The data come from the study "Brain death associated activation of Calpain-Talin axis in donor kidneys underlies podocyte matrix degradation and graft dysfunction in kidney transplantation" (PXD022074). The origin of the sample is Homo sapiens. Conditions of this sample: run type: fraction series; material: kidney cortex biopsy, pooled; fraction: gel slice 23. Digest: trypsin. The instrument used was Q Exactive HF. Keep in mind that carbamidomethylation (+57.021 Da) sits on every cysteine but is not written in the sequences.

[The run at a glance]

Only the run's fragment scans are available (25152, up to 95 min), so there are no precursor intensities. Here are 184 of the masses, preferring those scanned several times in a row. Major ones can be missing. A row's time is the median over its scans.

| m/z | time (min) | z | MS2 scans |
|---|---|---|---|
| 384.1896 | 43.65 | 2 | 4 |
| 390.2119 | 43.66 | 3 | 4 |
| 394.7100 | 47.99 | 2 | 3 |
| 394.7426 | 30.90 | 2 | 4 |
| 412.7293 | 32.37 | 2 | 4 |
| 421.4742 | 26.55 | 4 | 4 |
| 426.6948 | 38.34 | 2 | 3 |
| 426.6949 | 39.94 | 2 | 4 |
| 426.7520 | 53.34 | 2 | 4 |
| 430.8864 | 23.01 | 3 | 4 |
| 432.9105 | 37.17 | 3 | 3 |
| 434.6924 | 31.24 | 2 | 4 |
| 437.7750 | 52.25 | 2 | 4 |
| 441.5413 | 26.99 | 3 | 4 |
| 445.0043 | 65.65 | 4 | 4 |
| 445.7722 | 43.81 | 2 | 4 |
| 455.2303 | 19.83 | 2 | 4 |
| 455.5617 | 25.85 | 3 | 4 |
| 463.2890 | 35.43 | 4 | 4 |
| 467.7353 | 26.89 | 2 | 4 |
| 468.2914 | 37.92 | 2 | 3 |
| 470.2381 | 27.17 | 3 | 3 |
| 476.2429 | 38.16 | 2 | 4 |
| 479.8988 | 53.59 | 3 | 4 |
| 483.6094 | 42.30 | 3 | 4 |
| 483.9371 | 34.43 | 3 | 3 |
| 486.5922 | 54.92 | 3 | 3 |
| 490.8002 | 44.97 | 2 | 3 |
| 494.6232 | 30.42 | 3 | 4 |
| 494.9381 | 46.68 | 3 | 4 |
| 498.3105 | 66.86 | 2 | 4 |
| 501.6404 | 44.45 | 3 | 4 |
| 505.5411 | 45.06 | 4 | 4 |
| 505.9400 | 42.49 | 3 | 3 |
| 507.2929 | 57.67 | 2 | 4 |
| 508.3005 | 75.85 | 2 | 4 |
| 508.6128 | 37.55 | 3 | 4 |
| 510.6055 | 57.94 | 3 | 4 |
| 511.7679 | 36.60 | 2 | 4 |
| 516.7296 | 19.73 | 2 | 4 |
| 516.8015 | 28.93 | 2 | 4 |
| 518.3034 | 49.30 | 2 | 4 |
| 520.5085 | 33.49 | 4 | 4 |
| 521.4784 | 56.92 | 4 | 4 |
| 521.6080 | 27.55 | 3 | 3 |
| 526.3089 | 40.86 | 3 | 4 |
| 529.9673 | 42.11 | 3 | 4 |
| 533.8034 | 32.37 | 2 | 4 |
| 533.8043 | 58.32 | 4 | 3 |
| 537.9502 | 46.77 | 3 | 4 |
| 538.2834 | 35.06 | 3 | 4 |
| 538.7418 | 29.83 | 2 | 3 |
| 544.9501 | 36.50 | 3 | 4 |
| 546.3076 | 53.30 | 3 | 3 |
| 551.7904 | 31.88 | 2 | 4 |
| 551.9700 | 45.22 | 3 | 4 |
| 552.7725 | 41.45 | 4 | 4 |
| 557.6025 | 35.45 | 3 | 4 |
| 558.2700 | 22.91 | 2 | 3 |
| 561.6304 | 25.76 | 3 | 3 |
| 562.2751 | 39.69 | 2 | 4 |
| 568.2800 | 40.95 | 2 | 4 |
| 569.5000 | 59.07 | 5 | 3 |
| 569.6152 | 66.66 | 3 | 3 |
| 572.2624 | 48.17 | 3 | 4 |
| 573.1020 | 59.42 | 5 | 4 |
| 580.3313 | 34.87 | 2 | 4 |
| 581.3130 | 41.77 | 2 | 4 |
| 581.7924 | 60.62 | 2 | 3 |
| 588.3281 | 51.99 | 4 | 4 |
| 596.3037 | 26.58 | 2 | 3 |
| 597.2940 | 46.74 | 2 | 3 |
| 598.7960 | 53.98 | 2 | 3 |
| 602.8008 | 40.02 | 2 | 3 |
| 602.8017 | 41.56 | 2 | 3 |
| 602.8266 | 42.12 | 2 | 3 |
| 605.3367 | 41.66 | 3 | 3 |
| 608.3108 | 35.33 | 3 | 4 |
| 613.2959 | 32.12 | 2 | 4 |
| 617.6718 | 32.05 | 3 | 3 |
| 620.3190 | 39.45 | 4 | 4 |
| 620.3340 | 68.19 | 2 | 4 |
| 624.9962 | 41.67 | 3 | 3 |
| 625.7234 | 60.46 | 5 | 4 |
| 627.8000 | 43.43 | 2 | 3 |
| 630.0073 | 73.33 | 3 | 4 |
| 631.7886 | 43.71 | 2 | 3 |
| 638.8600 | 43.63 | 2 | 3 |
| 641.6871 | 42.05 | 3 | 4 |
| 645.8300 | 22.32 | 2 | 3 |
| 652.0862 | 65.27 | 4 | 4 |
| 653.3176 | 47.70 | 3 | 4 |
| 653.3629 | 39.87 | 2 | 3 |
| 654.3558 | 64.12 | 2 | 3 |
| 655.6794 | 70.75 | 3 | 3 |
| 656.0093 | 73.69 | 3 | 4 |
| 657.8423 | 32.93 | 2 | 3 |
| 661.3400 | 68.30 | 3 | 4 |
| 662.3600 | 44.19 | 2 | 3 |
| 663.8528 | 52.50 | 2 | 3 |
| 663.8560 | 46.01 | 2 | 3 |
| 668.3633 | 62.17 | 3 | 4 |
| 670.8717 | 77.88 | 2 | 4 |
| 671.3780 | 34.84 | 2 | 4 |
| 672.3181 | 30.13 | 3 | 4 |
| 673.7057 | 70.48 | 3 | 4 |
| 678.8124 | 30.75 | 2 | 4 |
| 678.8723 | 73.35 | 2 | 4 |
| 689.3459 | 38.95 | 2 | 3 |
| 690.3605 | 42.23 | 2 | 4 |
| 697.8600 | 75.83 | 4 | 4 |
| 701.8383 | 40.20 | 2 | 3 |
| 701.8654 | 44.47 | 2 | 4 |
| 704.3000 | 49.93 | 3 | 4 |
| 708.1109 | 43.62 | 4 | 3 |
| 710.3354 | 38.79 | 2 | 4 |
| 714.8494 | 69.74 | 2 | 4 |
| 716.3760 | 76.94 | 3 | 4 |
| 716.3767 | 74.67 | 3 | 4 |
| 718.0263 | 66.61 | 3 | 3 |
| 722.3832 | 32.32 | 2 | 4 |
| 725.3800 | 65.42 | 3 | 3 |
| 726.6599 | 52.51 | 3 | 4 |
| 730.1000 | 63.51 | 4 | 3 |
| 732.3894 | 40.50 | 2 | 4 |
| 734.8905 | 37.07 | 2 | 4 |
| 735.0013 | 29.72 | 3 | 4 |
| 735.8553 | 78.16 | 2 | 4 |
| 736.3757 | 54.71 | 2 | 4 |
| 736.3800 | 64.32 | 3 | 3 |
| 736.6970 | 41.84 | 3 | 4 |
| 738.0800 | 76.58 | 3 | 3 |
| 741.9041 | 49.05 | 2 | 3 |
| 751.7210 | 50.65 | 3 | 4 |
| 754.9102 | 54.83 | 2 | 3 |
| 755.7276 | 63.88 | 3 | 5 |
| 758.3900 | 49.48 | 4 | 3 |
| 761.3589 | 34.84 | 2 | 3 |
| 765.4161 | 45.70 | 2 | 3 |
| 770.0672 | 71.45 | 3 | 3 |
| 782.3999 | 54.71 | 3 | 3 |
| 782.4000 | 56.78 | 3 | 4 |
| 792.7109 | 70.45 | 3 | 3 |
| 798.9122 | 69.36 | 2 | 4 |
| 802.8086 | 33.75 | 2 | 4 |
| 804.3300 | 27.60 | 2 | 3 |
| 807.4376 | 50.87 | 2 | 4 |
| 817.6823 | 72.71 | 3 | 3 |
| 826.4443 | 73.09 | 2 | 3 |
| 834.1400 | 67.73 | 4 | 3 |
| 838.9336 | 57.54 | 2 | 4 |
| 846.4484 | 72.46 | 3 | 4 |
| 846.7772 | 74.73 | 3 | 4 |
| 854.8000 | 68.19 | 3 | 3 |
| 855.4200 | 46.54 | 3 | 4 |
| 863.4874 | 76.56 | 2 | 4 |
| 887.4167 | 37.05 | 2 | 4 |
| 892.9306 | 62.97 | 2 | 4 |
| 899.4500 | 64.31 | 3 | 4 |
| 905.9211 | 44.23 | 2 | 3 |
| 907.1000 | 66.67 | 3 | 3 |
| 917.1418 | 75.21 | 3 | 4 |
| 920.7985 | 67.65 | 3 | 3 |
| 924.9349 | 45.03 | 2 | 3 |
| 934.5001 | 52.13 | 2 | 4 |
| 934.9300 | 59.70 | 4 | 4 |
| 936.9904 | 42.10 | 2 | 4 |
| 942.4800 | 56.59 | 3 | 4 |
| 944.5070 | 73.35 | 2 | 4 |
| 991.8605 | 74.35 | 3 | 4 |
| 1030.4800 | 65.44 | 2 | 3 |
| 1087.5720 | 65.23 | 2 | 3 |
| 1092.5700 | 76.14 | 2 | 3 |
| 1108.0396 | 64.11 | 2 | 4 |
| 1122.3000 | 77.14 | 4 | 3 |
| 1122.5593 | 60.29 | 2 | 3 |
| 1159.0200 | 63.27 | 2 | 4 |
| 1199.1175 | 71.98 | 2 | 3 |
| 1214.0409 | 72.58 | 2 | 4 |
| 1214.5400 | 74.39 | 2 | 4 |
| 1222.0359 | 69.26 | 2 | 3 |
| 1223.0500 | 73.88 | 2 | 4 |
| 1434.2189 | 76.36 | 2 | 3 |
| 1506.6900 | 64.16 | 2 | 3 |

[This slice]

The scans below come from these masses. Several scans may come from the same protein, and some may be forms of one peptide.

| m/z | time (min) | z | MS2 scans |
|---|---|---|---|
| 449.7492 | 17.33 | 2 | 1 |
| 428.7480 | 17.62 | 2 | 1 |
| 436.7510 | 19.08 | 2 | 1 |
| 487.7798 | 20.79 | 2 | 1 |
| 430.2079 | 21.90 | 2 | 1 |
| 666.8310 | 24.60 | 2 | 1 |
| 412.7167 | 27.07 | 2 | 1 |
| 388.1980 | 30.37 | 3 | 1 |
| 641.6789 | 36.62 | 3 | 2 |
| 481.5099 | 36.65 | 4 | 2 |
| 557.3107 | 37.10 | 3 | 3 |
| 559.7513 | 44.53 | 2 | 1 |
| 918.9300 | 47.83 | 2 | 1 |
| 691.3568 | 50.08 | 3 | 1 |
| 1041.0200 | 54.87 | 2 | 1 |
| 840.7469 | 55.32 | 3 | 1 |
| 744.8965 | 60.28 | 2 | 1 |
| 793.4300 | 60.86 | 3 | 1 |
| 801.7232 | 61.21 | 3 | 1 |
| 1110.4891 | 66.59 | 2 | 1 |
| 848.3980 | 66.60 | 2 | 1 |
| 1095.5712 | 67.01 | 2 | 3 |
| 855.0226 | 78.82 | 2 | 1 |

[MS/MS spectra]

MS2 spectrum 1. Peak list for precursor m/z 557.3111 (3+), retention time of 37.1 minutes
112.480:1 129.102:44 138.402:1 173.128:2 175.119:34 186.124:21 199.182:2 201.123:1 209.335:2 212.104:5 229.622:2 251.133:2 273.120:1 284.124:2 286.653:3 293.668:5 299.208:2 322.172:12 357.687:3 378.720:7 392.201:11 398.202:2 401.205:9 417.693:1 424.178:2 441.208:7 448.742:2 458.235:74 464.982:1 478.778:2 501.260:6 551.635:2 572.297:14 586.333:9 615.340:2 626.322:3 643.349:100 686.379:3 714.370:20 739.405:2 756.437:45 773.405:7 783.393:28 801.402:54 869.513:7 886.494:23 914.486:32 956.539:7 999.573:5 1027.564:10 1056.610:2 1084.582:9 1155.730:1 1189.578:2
Hits:
  RLCAAAASILGKPADR (high, 99%)
Source protein: D-dopachrome decarboxylase (DDT, P30046) (or a close relative)
Peak labels:
173.128,internal-SI-CO
175.119,y1
186.124,internal-GK
201.123,internal-SI
229.622,y4^2+
251.133,b4^2+
273.120,y2-NH3
284.124,internal-PAD
286.653,b5^2+
293.668,y5^2+
299.208,internal-LGK
322.172,b6^2+
357.687,b7^2+
378.720,y7^2+
392.201,b8-H2O^2+
401.205,b8^2+
441.208,y4-NH3
448.742,b9-H2O^2+
458.235,y4
478.778,y9^2+
501.260,b4
551.635,prec-NH3^3+
572.297,b5
586.333,y5
626.322,y6-NH3
643.349,y6
686.379,a7
714.370,b7
739.405,y7-NH3
756.437,y7
773.405,a8
783.393,b8-H2O
801.402,b8
869.513,y8
886.494,a9
914.486,b9
956.539,y9
999.573,a10
1027.564,b10
1084.582,b11

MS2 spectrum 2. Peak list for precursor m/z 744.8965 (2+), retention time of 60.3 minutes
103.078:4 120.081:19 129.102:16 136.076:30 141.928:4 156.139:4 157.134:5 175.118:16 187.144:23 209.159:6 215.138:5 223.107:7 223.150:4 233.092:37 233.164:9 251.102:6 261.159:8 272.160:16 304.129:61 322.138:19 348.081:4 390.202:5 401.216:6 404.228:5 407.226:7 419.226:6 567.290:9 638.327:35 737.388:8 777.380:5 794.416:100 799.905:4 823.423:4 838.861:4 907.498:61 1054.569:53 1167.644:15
Hits:
  YSALFLGVAYGATR (high, 99%)
Source protein: ATP synthase F(0) complex subunit e, mitochondrial (ATP5ME, P56385)
Peak labels:
120.081,Imm-F
136.076,Imm-Y
175.118,y1
223.107,a2
233.092,b2-H2O
233.164,internal-LF-CO
251.102,b2
261.159,internal-LF
272.160,internal-SAL
304.129,b3-H2O
322.138,b3
404.228,y4
419.226,internal-SALF
567.290,y5
638.327,y6
737.388,y7
777.380,y8-NH3
794.416,y8
907.498,y9
1054.569,y10
1167.644,y11

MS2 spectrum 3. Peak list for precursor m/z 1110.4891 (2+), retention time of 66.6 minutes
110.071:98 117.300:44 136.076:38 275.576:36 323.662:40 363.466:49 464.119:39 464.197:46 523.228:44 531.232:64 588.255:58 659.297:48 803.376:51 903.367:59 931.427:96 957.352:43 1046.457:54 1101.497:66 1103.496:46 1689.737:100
Hits:
  (ac)-FFGHGAEDSLADQAANEWGR (very low, 35%)
Source protein: Serum amyloid A-1 protein (SAA1, P0DJI8), if the peptide is right
Peak labels:
110.071,Imm-H
531.232,b4
588.255,b5
659.297,b6
803.376,y7
903.367,b8
931.427,y8
1046.457,y9
1101.497,prec-H2O^2+
1689.737,y16

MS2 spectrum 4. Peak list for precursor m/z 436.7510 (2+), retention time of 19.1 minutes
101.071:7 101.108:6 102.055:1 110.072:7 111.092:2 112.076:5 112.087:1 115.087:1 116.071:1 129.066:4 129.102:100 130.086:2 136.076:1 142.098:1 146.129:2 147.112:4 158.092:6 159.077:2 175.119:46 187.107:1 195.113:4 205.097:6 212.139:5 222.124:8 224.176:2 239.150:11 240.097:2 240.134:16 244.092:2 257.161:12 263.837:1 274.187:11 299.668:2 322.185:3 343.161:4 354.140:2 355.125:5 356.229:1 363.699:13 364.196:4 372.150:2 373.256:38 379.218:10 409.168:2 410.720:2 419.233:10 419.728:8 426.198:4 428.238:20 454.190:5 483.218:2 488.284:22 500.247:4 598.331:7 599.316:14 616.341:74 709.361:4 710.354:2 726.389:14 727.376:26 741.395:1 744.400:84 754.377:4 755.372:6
Hits:
  KQQDVVR (high, 99%)
Source protein: SH3 domain-binding glutamic acid-rich-like protein 2 (SH3BGRL2, Q9UJC5)
Peak labels:
101.071,Imm-Q
101.108,a1
112.087,Imm-R-NH3
158.092,y1-NH3
175.119,y1
239.150,b2-H2O
240.134,b2-NH3
244.092,internal-QD
257.161,b2
274.187,y2
299.668,y5-H2O^2+
343.161,internal-QDV
356.229,y3-NH3
363.699,y6-H2O^2+
372.150,internal-QQD
373.256,y3
428.238,prec-NH3^2+
483.218,b4-NH3
488.284,y4
500.247,b4
598.331,y5-H2O
599.316,b5
616.341,y5
726.389,y6-H2O
727.376,y6-NH3
744.400,y6

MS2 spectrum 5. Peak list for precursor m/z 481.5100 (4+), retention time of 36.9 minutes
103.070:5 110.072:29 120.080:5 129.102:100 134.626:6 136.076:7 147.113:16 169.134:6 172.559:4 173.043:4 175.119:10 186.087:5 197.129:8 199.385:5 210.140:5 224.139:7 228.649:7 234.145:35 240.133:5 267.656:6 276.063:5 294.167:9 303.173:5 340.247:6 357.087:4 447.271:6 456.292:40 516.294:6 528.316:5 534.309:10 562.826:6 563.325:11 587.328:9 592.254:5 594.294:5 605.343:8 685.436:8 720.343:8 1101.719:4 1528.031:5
Hits:
  (+26)-LGIHSALLDEKKDQDSK (fairly high, 90%)
Source protein: Glutaredoxin-related protein 5, mitochondrial (GLRX5, Q86SX6)
Peak labels:
110.072,Imm-H
129.102,y1-H2O
147.113,y1
169.134,a2
197.129,b2
224.139,b4^2+
234.145,y2
267.656,b5^2+
294.167,b6-H2O^2+
303.173,b6^2+
447.271,b4
516.294,b5-H2O
534.309,b5
587.328,b6-H2O
592.254,y5
594.294,y10-H2O^2+
605.343,b6

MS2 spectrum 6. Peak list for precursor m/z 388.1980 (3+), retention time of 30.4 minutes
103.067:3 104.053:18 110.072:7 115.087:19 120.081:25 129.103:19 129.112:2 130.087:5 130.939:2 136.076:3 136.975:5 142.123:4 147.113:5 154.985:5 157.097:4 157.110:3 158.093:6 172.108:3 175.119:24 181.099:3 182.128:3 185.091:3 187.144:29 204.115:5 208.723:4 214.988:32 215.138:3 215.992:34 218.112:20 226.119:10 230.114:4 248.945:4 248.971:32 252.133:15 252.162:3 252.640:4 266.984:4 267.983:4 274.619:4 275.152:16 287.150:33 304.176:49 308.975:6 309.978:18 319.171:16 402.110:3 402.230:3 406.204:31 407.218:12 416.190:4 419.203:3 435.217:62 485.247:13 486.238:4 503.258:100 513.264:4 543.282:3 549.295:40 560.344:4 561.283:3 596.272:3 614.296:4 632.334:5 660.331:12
Hits:
  FRMPQPSSGR (high, 99%)
Source protein: NADH dehydrogenase [ubiquinone] flavoprotein 3, mitochondrial (NDUFV3, P56181)
Peak labels:
104.053,Imm-M
120.081,Imm-F
129.112,Imm-R
157.097,internal-PS-CO
157.110,y1-H2O
158.093,y1-NH3
175.119,y1
185.091,internal-PS
218.112,b3^2+
226.119,internal-PQ
252.133,y5^2+
287.150,b2-NH3
304.176,b2
319.171,y3
406.204,y4
407.218,a3
435.217,b3
485.247,y5-H2O
486.238,y5-NH3
503.258,y5
513.264,internal-RMPQ
614.296,y6-NH3
632.334,a5
660.331,b5

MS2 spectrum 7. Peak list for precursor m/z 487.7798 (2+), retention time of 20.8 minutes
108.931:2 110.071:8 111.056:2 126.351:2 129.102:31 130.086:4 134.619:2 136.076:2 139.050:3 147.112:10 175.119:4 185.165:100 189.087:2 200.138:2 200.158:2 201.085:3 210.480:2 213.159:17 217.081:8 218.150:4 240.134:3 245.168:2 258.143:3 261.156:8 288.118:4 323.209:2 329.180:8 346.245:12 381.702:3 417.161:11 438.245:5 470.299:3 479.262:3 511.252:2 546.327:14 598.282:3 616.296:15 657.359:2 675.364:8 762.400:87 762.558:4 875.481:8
Hits:
  VISEAEKAK (high, 99%)
Source protein: 3-hydroxyisobutyryl-CoA hydrolase, mitochondrial (HIBCH, Q6NVY1)
Peak labels:
129.102,y1-H2O
130.086,y1-NH3
147.112,y1
185.165,a2
189.087,internal-SE-CO
200.138,y2-H2O
201.085,internal-EA
213.159,b2
217.081,internal-SE
218.150,y2
240.134,internal-EK-H2O
258.143,internal-EK
288.118,internal-SEA
329.180,y6-H2O^2+
346.245,y3
381.702,y7^2+
417.161,internal-SEAE
438.245,y8^2+
479.262,prec-NH3^2+
546.327,y5
657.359,y6-H2O
675.364,y6
762.400,y7
875.481,y8

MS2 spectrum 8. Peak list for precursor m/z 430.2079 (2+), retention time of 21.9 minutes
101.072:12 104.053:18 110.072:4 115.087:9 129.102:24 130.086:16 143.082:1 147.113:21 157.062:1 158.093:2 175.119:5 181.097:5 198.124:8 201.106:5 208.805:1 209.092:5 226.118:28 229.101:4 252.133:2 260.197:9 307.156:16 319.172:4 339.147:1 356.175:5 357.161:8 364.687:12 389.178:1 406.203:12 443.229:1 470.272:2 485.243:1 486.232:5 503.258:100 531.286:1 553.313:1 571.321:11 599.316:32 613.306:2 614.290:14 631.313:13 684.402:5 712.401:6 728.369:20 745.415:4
Compared with scan 6, the neutral mass is about 303.17 Da lighter. Recurring here: that scan's y1, y3, y4, y5 and y5^2+. Shifted by that mass: scan 6's b5 to 357.161 (b3 here).
Hits:
  MPQPSSGR (high, 99%)
Source protein: NADH dehydrogenase [ubiquinone] flavoprotein 3, mitochondrial (NDUFV3, P56181)
Peak labels:
101.072,Imm-Q
104.053,Imm-M
158.093,y1-NH3
175.119,y1
198.124,internal-PQ-CO
201.106,a2
226.118,internal-PQ
229.101,b2
252.133,y5^2+
307.156,y6-H2O^2+
319.172,y3
339.147,b3-H2O
356.175,y7-NH3^2+
357.161,b3
364.687,y7^2+
389.178,y4-NH3
406.203,y4
485.243,y5-H2O
486.232,y5-NH3
503.258,y5
613.306,y6-H2O
614.290,y6-NH3
631.313,y6
728.369,y7

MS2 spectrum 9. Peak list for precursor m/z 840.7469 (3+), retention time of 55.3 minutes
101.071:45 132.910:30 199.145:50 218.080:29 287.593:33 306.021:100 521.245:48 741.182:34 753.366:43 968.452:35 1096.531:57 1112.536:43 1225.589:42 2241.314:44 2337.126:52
Hits: no reliable match

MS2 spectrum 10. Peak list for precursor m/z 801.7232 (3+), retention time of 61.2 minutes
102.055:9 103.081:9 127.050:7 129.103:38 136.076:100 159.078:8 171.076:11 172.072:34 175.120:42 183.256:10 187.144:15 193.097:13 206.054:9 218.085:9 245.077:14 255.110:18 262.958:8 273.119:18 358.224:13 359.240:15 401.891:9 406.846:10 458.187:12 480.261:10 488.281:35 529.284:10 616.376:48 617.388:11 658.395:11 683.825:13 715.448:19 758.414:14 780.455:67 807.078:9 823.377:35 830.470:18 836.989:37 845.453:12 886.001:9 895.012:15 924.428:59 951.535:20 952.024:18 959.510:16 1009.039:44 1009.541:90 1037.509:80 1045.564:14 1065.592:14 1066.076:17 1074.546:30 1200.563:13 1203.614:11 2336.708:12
Hits:
  LGLMRDDTIYEDEDVKEAIR with a sodium ion in place of a proton (+21.982 Da); the site is not settled (fairly high, 90%)
Source protein: Cytochrome b-c1 complex subunit 7 (UQCRB, P14927)
Peak labels:
102.055,Imm-E
136.076,Imm-Y
175.120,y1
245.077,internal-ED
358.224,y6^2+
359.240,y3
480.261,y8^2+
488.281,y4
616.376,y5
683.825,y11^2+
715.448,y6
823.377,b7
830.470,y7
924.428,b8
959.510,y8
1037.509,b9
1074.546,y9
1200.563,b10

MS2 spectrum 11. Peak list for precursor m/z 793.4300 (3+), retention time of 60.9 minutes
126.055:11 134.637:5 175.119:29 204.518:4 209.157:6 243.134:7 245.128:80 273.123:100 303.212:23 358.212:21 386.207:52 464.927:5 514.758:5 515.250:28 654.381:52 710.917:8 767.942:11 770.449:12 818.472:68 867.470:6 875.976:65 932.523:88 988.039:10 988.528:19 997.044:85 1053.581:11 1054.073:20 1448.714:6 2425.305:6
Hits:
  (fo)-PFLELDTNLPANRVPAGLEKR (fairly high, 85%)
Source protein: D-dopachrome decarboxylase (DDT, P30046) (or a close relative)
Peak labels:
126.055,b1
175.119,y1
243.134,internal-LE
245.128,a2
273.123,b2
303.212,y2
358.212,a3
386.207,b3
515.250,b4
654.381,y12^2+
710.917,y13^2+
767.942,y14^2+
770.449,y7
818.472,y15^2+
867.470,y16-NH3^2+
875.976,y16^2+
932.523,y17^2+
988.039,y18-H2O^2+
988.528,y18-NH3^2+
997.044,y18^2+
1053.581,y19^2+

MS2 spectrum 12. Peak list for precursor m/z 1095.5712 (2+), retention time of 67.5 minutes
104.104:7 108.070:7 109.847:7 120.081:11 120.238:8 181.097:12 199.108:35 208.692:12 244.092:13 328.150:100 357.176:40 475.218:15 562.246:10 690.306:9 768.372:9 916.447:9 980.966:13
Hits:
  (ac)-VGEFSGANKEKLEATINELV (low, 40%)
Source protein: Thioredoxin (TXN, P10599), if the peptide is right
Peak labels:
120.081,Imm-F
181.097,b2-H2O
199.108,b2
244.092,internal-NE
328.150,b3
357.176,internal-INE
475.218,b4
562.246,b5
690.306,b7

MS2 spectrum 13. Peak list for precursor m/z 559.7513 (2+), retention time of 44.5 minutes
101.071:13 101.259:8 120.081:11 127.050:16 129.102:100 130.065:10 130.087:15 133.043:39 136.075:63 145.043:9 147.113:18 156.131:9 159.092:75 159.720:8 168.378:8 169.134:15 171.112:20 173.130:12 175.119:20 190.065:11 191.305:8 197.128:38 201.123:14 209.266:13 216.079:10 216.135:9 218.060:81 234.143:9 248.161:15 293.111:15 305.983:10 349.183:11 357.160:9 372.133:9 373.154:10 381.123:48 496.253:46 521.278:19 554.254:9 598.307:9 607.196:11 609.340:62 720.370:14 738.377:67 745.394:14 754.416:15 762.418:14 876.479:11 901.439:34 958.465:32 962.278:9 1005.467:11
Hits:
  CGYELFSSR (high, 99%)
Source protein: Methionine-R-sulfoxide reductase B1 (MSRB1, Q9NZV6)
Peak labels:
120.081,Imm-F
133.043,a1
136.075,Imm-Y
175.119,y1
190.065,a2
218.060,b2
293.111,internal-YE
349.183,y3
381.123,b3
496.253,y4
609.340,y5
720.370,y6-H2O
738.377,y6
901.439,y7
958.465,y8

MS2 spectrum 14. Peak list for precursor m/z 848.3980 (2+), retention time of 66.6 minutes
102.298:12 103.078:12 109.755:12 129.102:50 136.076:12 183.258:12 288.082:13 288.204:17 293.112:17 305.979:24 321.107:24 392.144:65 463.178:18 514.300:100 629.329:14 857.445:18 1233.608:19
Hits:
  (ac)-DYAAYNVLDDPELR (fairly high, 90%)
Source protein: Glutaredoxin-related protein 5, mitochondrial (GLRX5, Q86SX6)
Peak labels:
136.076,Imm-Y
288.204,y2
293.112,a2
321.107,b2
392.144,b3
463.178,b4
514.300,y4
629.329,y5
857.445,y7
1233.608,y10

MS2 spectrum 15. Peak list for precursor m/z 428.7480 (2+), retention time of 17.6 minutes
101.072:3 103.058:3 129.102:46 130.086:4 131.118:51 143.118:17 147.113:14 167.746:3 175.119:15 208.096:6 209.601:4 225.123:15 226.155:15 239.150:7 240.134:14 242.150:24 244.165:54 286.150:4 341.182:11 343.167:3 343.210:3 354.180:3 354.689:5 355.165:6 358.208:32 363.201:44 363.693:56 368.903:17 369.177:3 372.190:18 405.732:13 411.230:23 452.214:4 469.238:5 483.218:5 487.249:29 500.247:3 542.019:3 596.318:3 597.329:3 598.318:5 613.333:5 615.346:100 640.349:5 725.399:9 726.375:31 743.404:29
Hits:
  IQKENPK (high, 99%)
Source protein: CDGSH iron-sulfur domain-containing protein 2 (CISD2, Q8N5K1)
Peak labels:
101.072,Imm-Q
129.102,y1-H2O
130.086,y1-NH3
147.113,y1
225.123,b2-NH3
226.155,y2-H2O
242.150,b2
244.165,y2
341.182,y3-NH3
358.208,y3
363.201,y6-H2O^2+
363.693,y6-NH3^2+
372.190,internal-KEN
469.238,y4-H2O
487.249,y4
500.247,internal-QKEN
597.329,y5-H2O
598.318,y5-NH3
613.333,b5
615.346,y5
725.399,y6-H2O
726.375,y6-NH3
743.404,y6

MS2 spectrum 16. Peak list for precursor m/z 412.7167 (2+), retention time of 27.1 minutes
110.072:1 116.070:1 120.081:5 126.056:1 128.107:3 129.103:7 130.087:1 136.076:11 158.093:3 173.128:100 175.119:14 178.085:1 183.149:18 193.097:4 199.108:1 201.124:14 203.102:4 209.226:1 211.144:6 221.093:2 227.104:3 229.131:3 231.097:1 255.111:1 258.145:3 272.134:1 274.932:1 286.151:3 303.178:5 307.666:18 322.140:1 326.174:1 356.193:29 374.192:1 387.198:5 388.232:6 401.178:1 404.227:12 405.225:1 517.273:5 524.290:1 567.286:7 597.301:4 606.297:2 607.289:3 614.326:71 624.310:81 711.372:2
Hits:
  SLGYTGAR (high, 99%)
Source protein: Thiosulfate:glutathione sulfurtransferase (TSTD1, Q8NFU3)
Peak labels:
136.076,Imm-Y
158.093,y1-NH3
173.128,a2
175.119,y1
193.097,internal-GY-CO
201.124,b2
221.093,internal-GY
229.131,y2-NH3
258.145,b3
286.151,y3-NH3
303.178,y3
322.140,internal-GYT
387.198,y4-NH3
404.227,y4
567.286,y5
606.297,y6-H2O
607.289,y6-NH3
624.310,y6

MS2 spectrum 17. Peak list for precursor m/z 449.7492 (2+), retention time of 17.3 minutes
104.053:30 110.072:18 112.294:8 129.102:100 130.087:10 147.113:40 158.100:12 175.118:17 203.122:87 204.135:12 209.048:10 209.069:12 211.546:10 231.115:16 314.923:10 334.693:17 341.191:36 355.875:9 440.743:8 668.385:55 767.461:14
Hits:
  MVAKQHGK (high, 99%)
Source protein: Thioredoxin, mitochondrial (TXN2, Q99757)
Peak labels:
104.053,Imm-M
110.072,Imm-H
129.102,y1-H2O
130.087,y1-NH3
147.113,y1
203.122,a2
204.135,y2
231.115,b2
334.693,y6^2+
341.191,y3
440.743,prec-H2O^2+
668.385,y6
767.461,y7

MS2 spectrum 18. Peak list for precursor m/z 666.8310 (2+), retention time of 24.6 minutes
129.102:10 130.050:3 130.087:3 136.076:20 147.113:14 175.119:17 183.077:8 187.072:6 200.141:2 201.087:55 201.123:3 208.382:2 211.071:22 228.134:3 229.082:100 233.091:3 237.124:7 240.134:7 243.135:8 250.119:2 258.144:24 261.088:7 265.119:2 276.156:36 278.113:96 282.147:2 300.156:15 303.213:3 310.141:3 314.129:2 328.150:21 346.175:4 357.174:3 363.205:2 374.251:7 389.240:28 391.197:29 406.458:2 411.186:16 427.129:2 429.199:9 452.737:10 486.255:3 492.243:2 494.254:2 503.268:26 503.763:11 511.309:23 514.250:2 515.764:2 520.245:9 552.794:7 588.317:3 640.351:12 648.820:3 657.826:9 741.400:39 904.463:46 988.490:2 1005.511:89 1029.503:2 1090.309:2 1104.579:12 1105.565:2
Hits:
  (ac)-DAVTYTEHAKR (medium, 75%)
Source protein: Histone H4 (H4C1, P62805), if the peptide is right
Peak labels:
130.050,a1
136.076,Imm-Y
175.119,y1
200.141,internal-AK
201.087,a2
201.123,internal-VT
211.071,b2-H2O
229.082,b2
237.124,internal-TY-CO
265.119,internal-TY
300.156,a3
303.213,y2
310.141,b3-H2O
328.150,b3
374.251,y3
411.186,b4-H2O
429.199,b4
452.737,y7^2+
494.254,y8-H2O^2+
511.309,y4
552.794,y9^2+
588.317,y10^2+
640.351,y5
657.826,prec-H2O^2+
741.400,y6
904.463,y7
988.490,y8-NH3
1005.511,y8
1104.579,y9

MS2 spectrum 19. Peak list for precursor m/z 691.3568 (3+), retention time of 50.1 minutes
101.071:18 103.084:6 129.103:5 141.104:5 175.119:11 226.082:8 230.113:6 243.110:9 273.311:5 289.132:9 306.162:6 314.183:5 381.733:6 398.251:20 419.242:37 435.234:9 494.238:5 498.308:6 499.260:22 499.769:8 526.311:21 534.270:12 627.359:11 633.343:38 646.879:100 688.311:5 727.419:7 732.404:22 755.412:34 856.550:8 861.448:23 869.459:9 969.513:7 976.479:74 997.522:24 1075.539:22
Hits:
  RLQQTQNQVDEVVDIMR (high, 99%)
Source protein: Vesicle-associated membrane protein 3 (VAMP3, Q15836)
Peak labels:
101.071,Imm-Q
175.119,y1
230.113,internal-QT
243.110,internal-QN
289.132,y2-NH3
306.162,y2
314.183,b5^2+
398.251,b3
419.242,y3
435.234,b7^2+
499.260,b8^2+
526.311,b4
534.270,y4
627.359,b5
633.343,y5
727.419,a6
732.404,y6
755.412,b6
861.448,y7
869.459,b7
976.479,y8
997.522,b8
1075.539,y9

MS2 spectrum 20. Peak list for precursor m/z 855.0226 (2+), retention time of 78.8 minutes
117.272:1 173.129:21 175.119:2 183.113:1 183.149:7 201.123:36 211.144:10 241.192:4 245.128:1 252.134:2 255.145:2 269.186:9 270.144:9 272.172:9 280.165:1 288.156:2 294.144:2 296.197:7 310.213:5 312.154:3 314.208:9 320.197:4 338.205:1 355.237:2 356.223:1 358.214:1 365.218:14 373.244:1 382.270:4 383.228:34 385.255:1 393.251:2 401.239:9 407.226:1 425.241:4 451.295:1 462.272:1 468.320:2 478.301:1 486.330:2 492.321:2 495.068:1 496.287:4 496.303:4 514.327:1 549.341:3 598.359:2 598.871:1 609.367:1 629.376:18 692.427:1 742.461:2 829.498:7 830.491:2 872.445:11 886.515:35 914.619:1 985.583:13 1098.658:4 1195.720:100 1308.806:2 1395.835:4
Hits:
  SLLSLPLVGSLPFLPR (high, 99%)
Source protein: Steroid 17-alpha-hydroxylase/17,20 lyase (CYP17A1, P05093)
Peak labels:
173.129,a2
175.119,y1
183.113,b2-H2O
183.149,internal-LP-CO
201.123,b2
211.144,internal-LP
245.128,internal-PF
255.145,y2-NH3
272.172,y2
296.197,b3-H2O
310.213,internal-PLV
314.208,b3
358.214,internal-LPF
373.244,a4
383.228,b4-H2O
385.255,y3
401.239,b4
486.330,a5
514.327,b5
598.359,y11^2+
629.376,y5
742.461,y6
829.498,y7
886.515,y8
985.583,y9
1098.658,y10
1195.720,y11
1308.806,y12
1395.835,y13

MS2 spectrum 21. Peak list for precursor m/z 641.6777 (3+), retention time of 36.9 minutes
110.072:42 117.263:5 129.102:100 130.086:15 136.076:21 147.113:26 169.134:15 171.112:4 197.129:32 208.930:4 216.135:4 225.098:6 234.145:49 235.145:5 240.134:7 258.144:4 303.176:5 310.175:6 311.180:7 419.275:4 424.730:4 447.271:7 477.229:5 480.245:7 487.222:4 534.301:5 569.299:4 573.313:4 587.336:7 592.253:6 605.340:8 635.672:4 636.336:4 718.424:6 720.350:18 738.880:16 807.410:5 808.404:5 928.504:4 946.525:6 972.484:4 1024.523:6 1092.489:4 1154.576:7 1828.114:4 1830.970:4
The same neutral mass as scan 5, at another charge and at about the same time. Recurring here: scan 5's b2, b4, b5, b6, b6^2+, y1, y2 and y5.
Hits:
  (+26)-LGIHSALLDEKKDQDSK (fairly high, 85%)
Source protein: Glutaredoxin-related protein 5, mitochondrial (GLRX5, Q86SX6)
Peak labels:
110.072,Imm-H
129.102,y1-H2O
130.086,y1-NH3
147.113,y1
169.134,a2
171.112,internal-GI
197.129,b2
216.135,y2-H2O
225.098,internal-HS
234.145,y2
240.134,internal-EK-H2O
258.144,internal-EK
303.176,b6^2+
419.275,a4
424.730,y7^2+
447.271,b4
477.229,y4
480.245,y8-H2O^2+
534.301,b5
587.336,b6-H2O
592.253,y5
605.340,b6
635.672,prec-H2O^3+
718.424,b7
720.350,y6
738.880,y13^2+
807.410,y14^2+
946.525,b9

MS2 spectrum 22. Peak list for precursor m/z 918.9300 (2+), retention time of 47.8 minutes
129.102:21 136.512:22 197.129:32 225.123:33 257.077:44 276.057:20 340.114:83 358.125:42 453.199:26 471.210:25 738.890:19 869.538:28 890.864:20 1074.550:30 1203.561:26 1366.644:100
Hits:
  (+26)-DDTIYEDEDVKEAIR (very low, 35%)
Source protein: Cytochrome b-c1 complex subunit 7 (UQCRB, P14927), if the peptide is right
Peak labels:
257.077,b2
340.114,b3-H2O
358.125,b3
453.199,b4-H2O
471.210,b4
1074.550,y9
1366.644,y11

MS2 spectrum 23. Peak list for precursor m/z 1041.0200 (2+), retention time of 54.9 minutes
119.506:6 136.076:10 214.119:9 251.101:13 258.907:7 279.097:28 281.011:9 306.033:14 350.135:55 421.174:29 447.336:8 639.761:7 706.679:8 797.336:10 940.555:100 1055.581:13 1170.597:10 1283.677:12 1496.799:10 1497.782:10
Hits:
  DYAAYNVLDDPELRQGIK with an M+1 precursor (fairly high, 90%)
Source protein: Glutaredoxin-related protein 5, mitochondrial (GLRX5, Q86SX6)
Peak labels:
136.076,Imm-Y
214.119,internal-NV
251.101,a2
279.097,b2
350.135,b3
421.174,b4
797.336,b7
940.555,y8
1055.581,y9
1170.597,y10
1283.677,y11
1496.799,y13

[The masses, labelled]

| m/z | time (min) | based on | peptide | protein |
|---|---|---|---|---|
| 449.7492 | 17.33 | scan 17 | MVAKQHGK | TXN2 |
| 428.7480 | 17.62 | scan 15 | IQKENPK | CISD2 |
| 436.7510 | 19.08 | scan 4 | KQQDVVR | SH3BGRL2 |
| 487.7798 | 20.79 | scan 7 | VISEAEKAK | HIBCH |
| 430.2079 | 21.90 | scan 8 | MPQPSSGR | NDUFV3 |
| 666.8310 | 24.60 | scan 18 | (ac)-DAVTYTEHAKR (uncertain) | H4C1, if the peptide is right |
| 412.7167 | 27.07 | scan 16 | SLGYTGAR | TSTD1 |
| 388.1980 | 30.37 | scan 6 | FRMPQPSSGR | NDUFV3 |
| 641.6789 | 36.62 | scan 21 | (+26)-LGIHSALLDEKKDQDSK | GLRX5 |
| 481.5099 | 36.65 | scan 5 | (+26)-LGIHSALLDEKKDQDSK | GLRX5 |
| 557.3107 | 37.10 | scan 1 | RLCAAAASILGKPADR | DDT (or a close relative) |
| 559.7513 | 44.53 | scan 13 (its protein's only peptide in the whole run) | CGYELFSSR | MSRB1 (rests on one peptide) |
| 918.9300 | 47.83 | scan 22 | (+26)-DDTIYEDEDVKEAIR (only a guess) | UQCRB, if the peptide is right |
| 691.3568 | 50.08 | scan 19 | RLQQTQNQVDEVVDIMR | VAMP3 |
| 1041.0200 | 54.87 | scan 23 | DYAAYNVLDDPELRQGIK with an M+1 precursor | GLRX5 |
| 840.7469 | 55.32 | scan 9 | unknown | - |
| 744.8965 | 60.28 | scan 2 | YSALFLGVAYGATR | ATP5ME |
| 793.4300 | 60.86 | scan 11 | (fo)-PFLELDTNLPANRVPAGLEKR | DDT (or a close relative) |
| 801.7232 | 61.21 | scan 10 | LGLMRDDTIYEDEDVKEAIR and a sodium ion in place of a proton (+21.982 Da), position not fixed by the fragments | UQCRB |
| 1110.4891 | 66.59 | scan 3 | (ac)-FFGHGAEDSLADQAANEWGR (only a guess) | SAA1, if the peptide is right |
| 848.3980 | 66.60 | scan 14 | (ac)-DYAAYNVLDDPELR | GLRX5 |
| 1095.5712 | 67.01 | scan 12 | (ac)-VGEFSGANKEKLEATINELV (only a guess) | TXN, if the peptide is right |
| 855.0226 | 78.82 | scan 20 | SLLSLPLVGSLPFLPR | CYP17A1 |

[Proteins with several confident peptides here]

- Scans 1 and 11: 2 peptides of D-dopachrome decarboxylase (DDT, P30046). These scans cover residues 2-37 of its 118 residues. Each could also come from a close relative.
- Scans 5, 14, 21 and 23: 3 peptides of Glutaredoxin-related protein 5, mitochondrial (GLRX5, Q86SX6). These scans cover residues 84-101 and 141-157 of its 157 residues.
- Scans 6 and 8: 2 peptides of NADH dehydrogenase [ubiquinone] flavoprotein 3, mitochondrial (NDUFV3, P56181). These scans cover residues 94-103 of its 108 residues.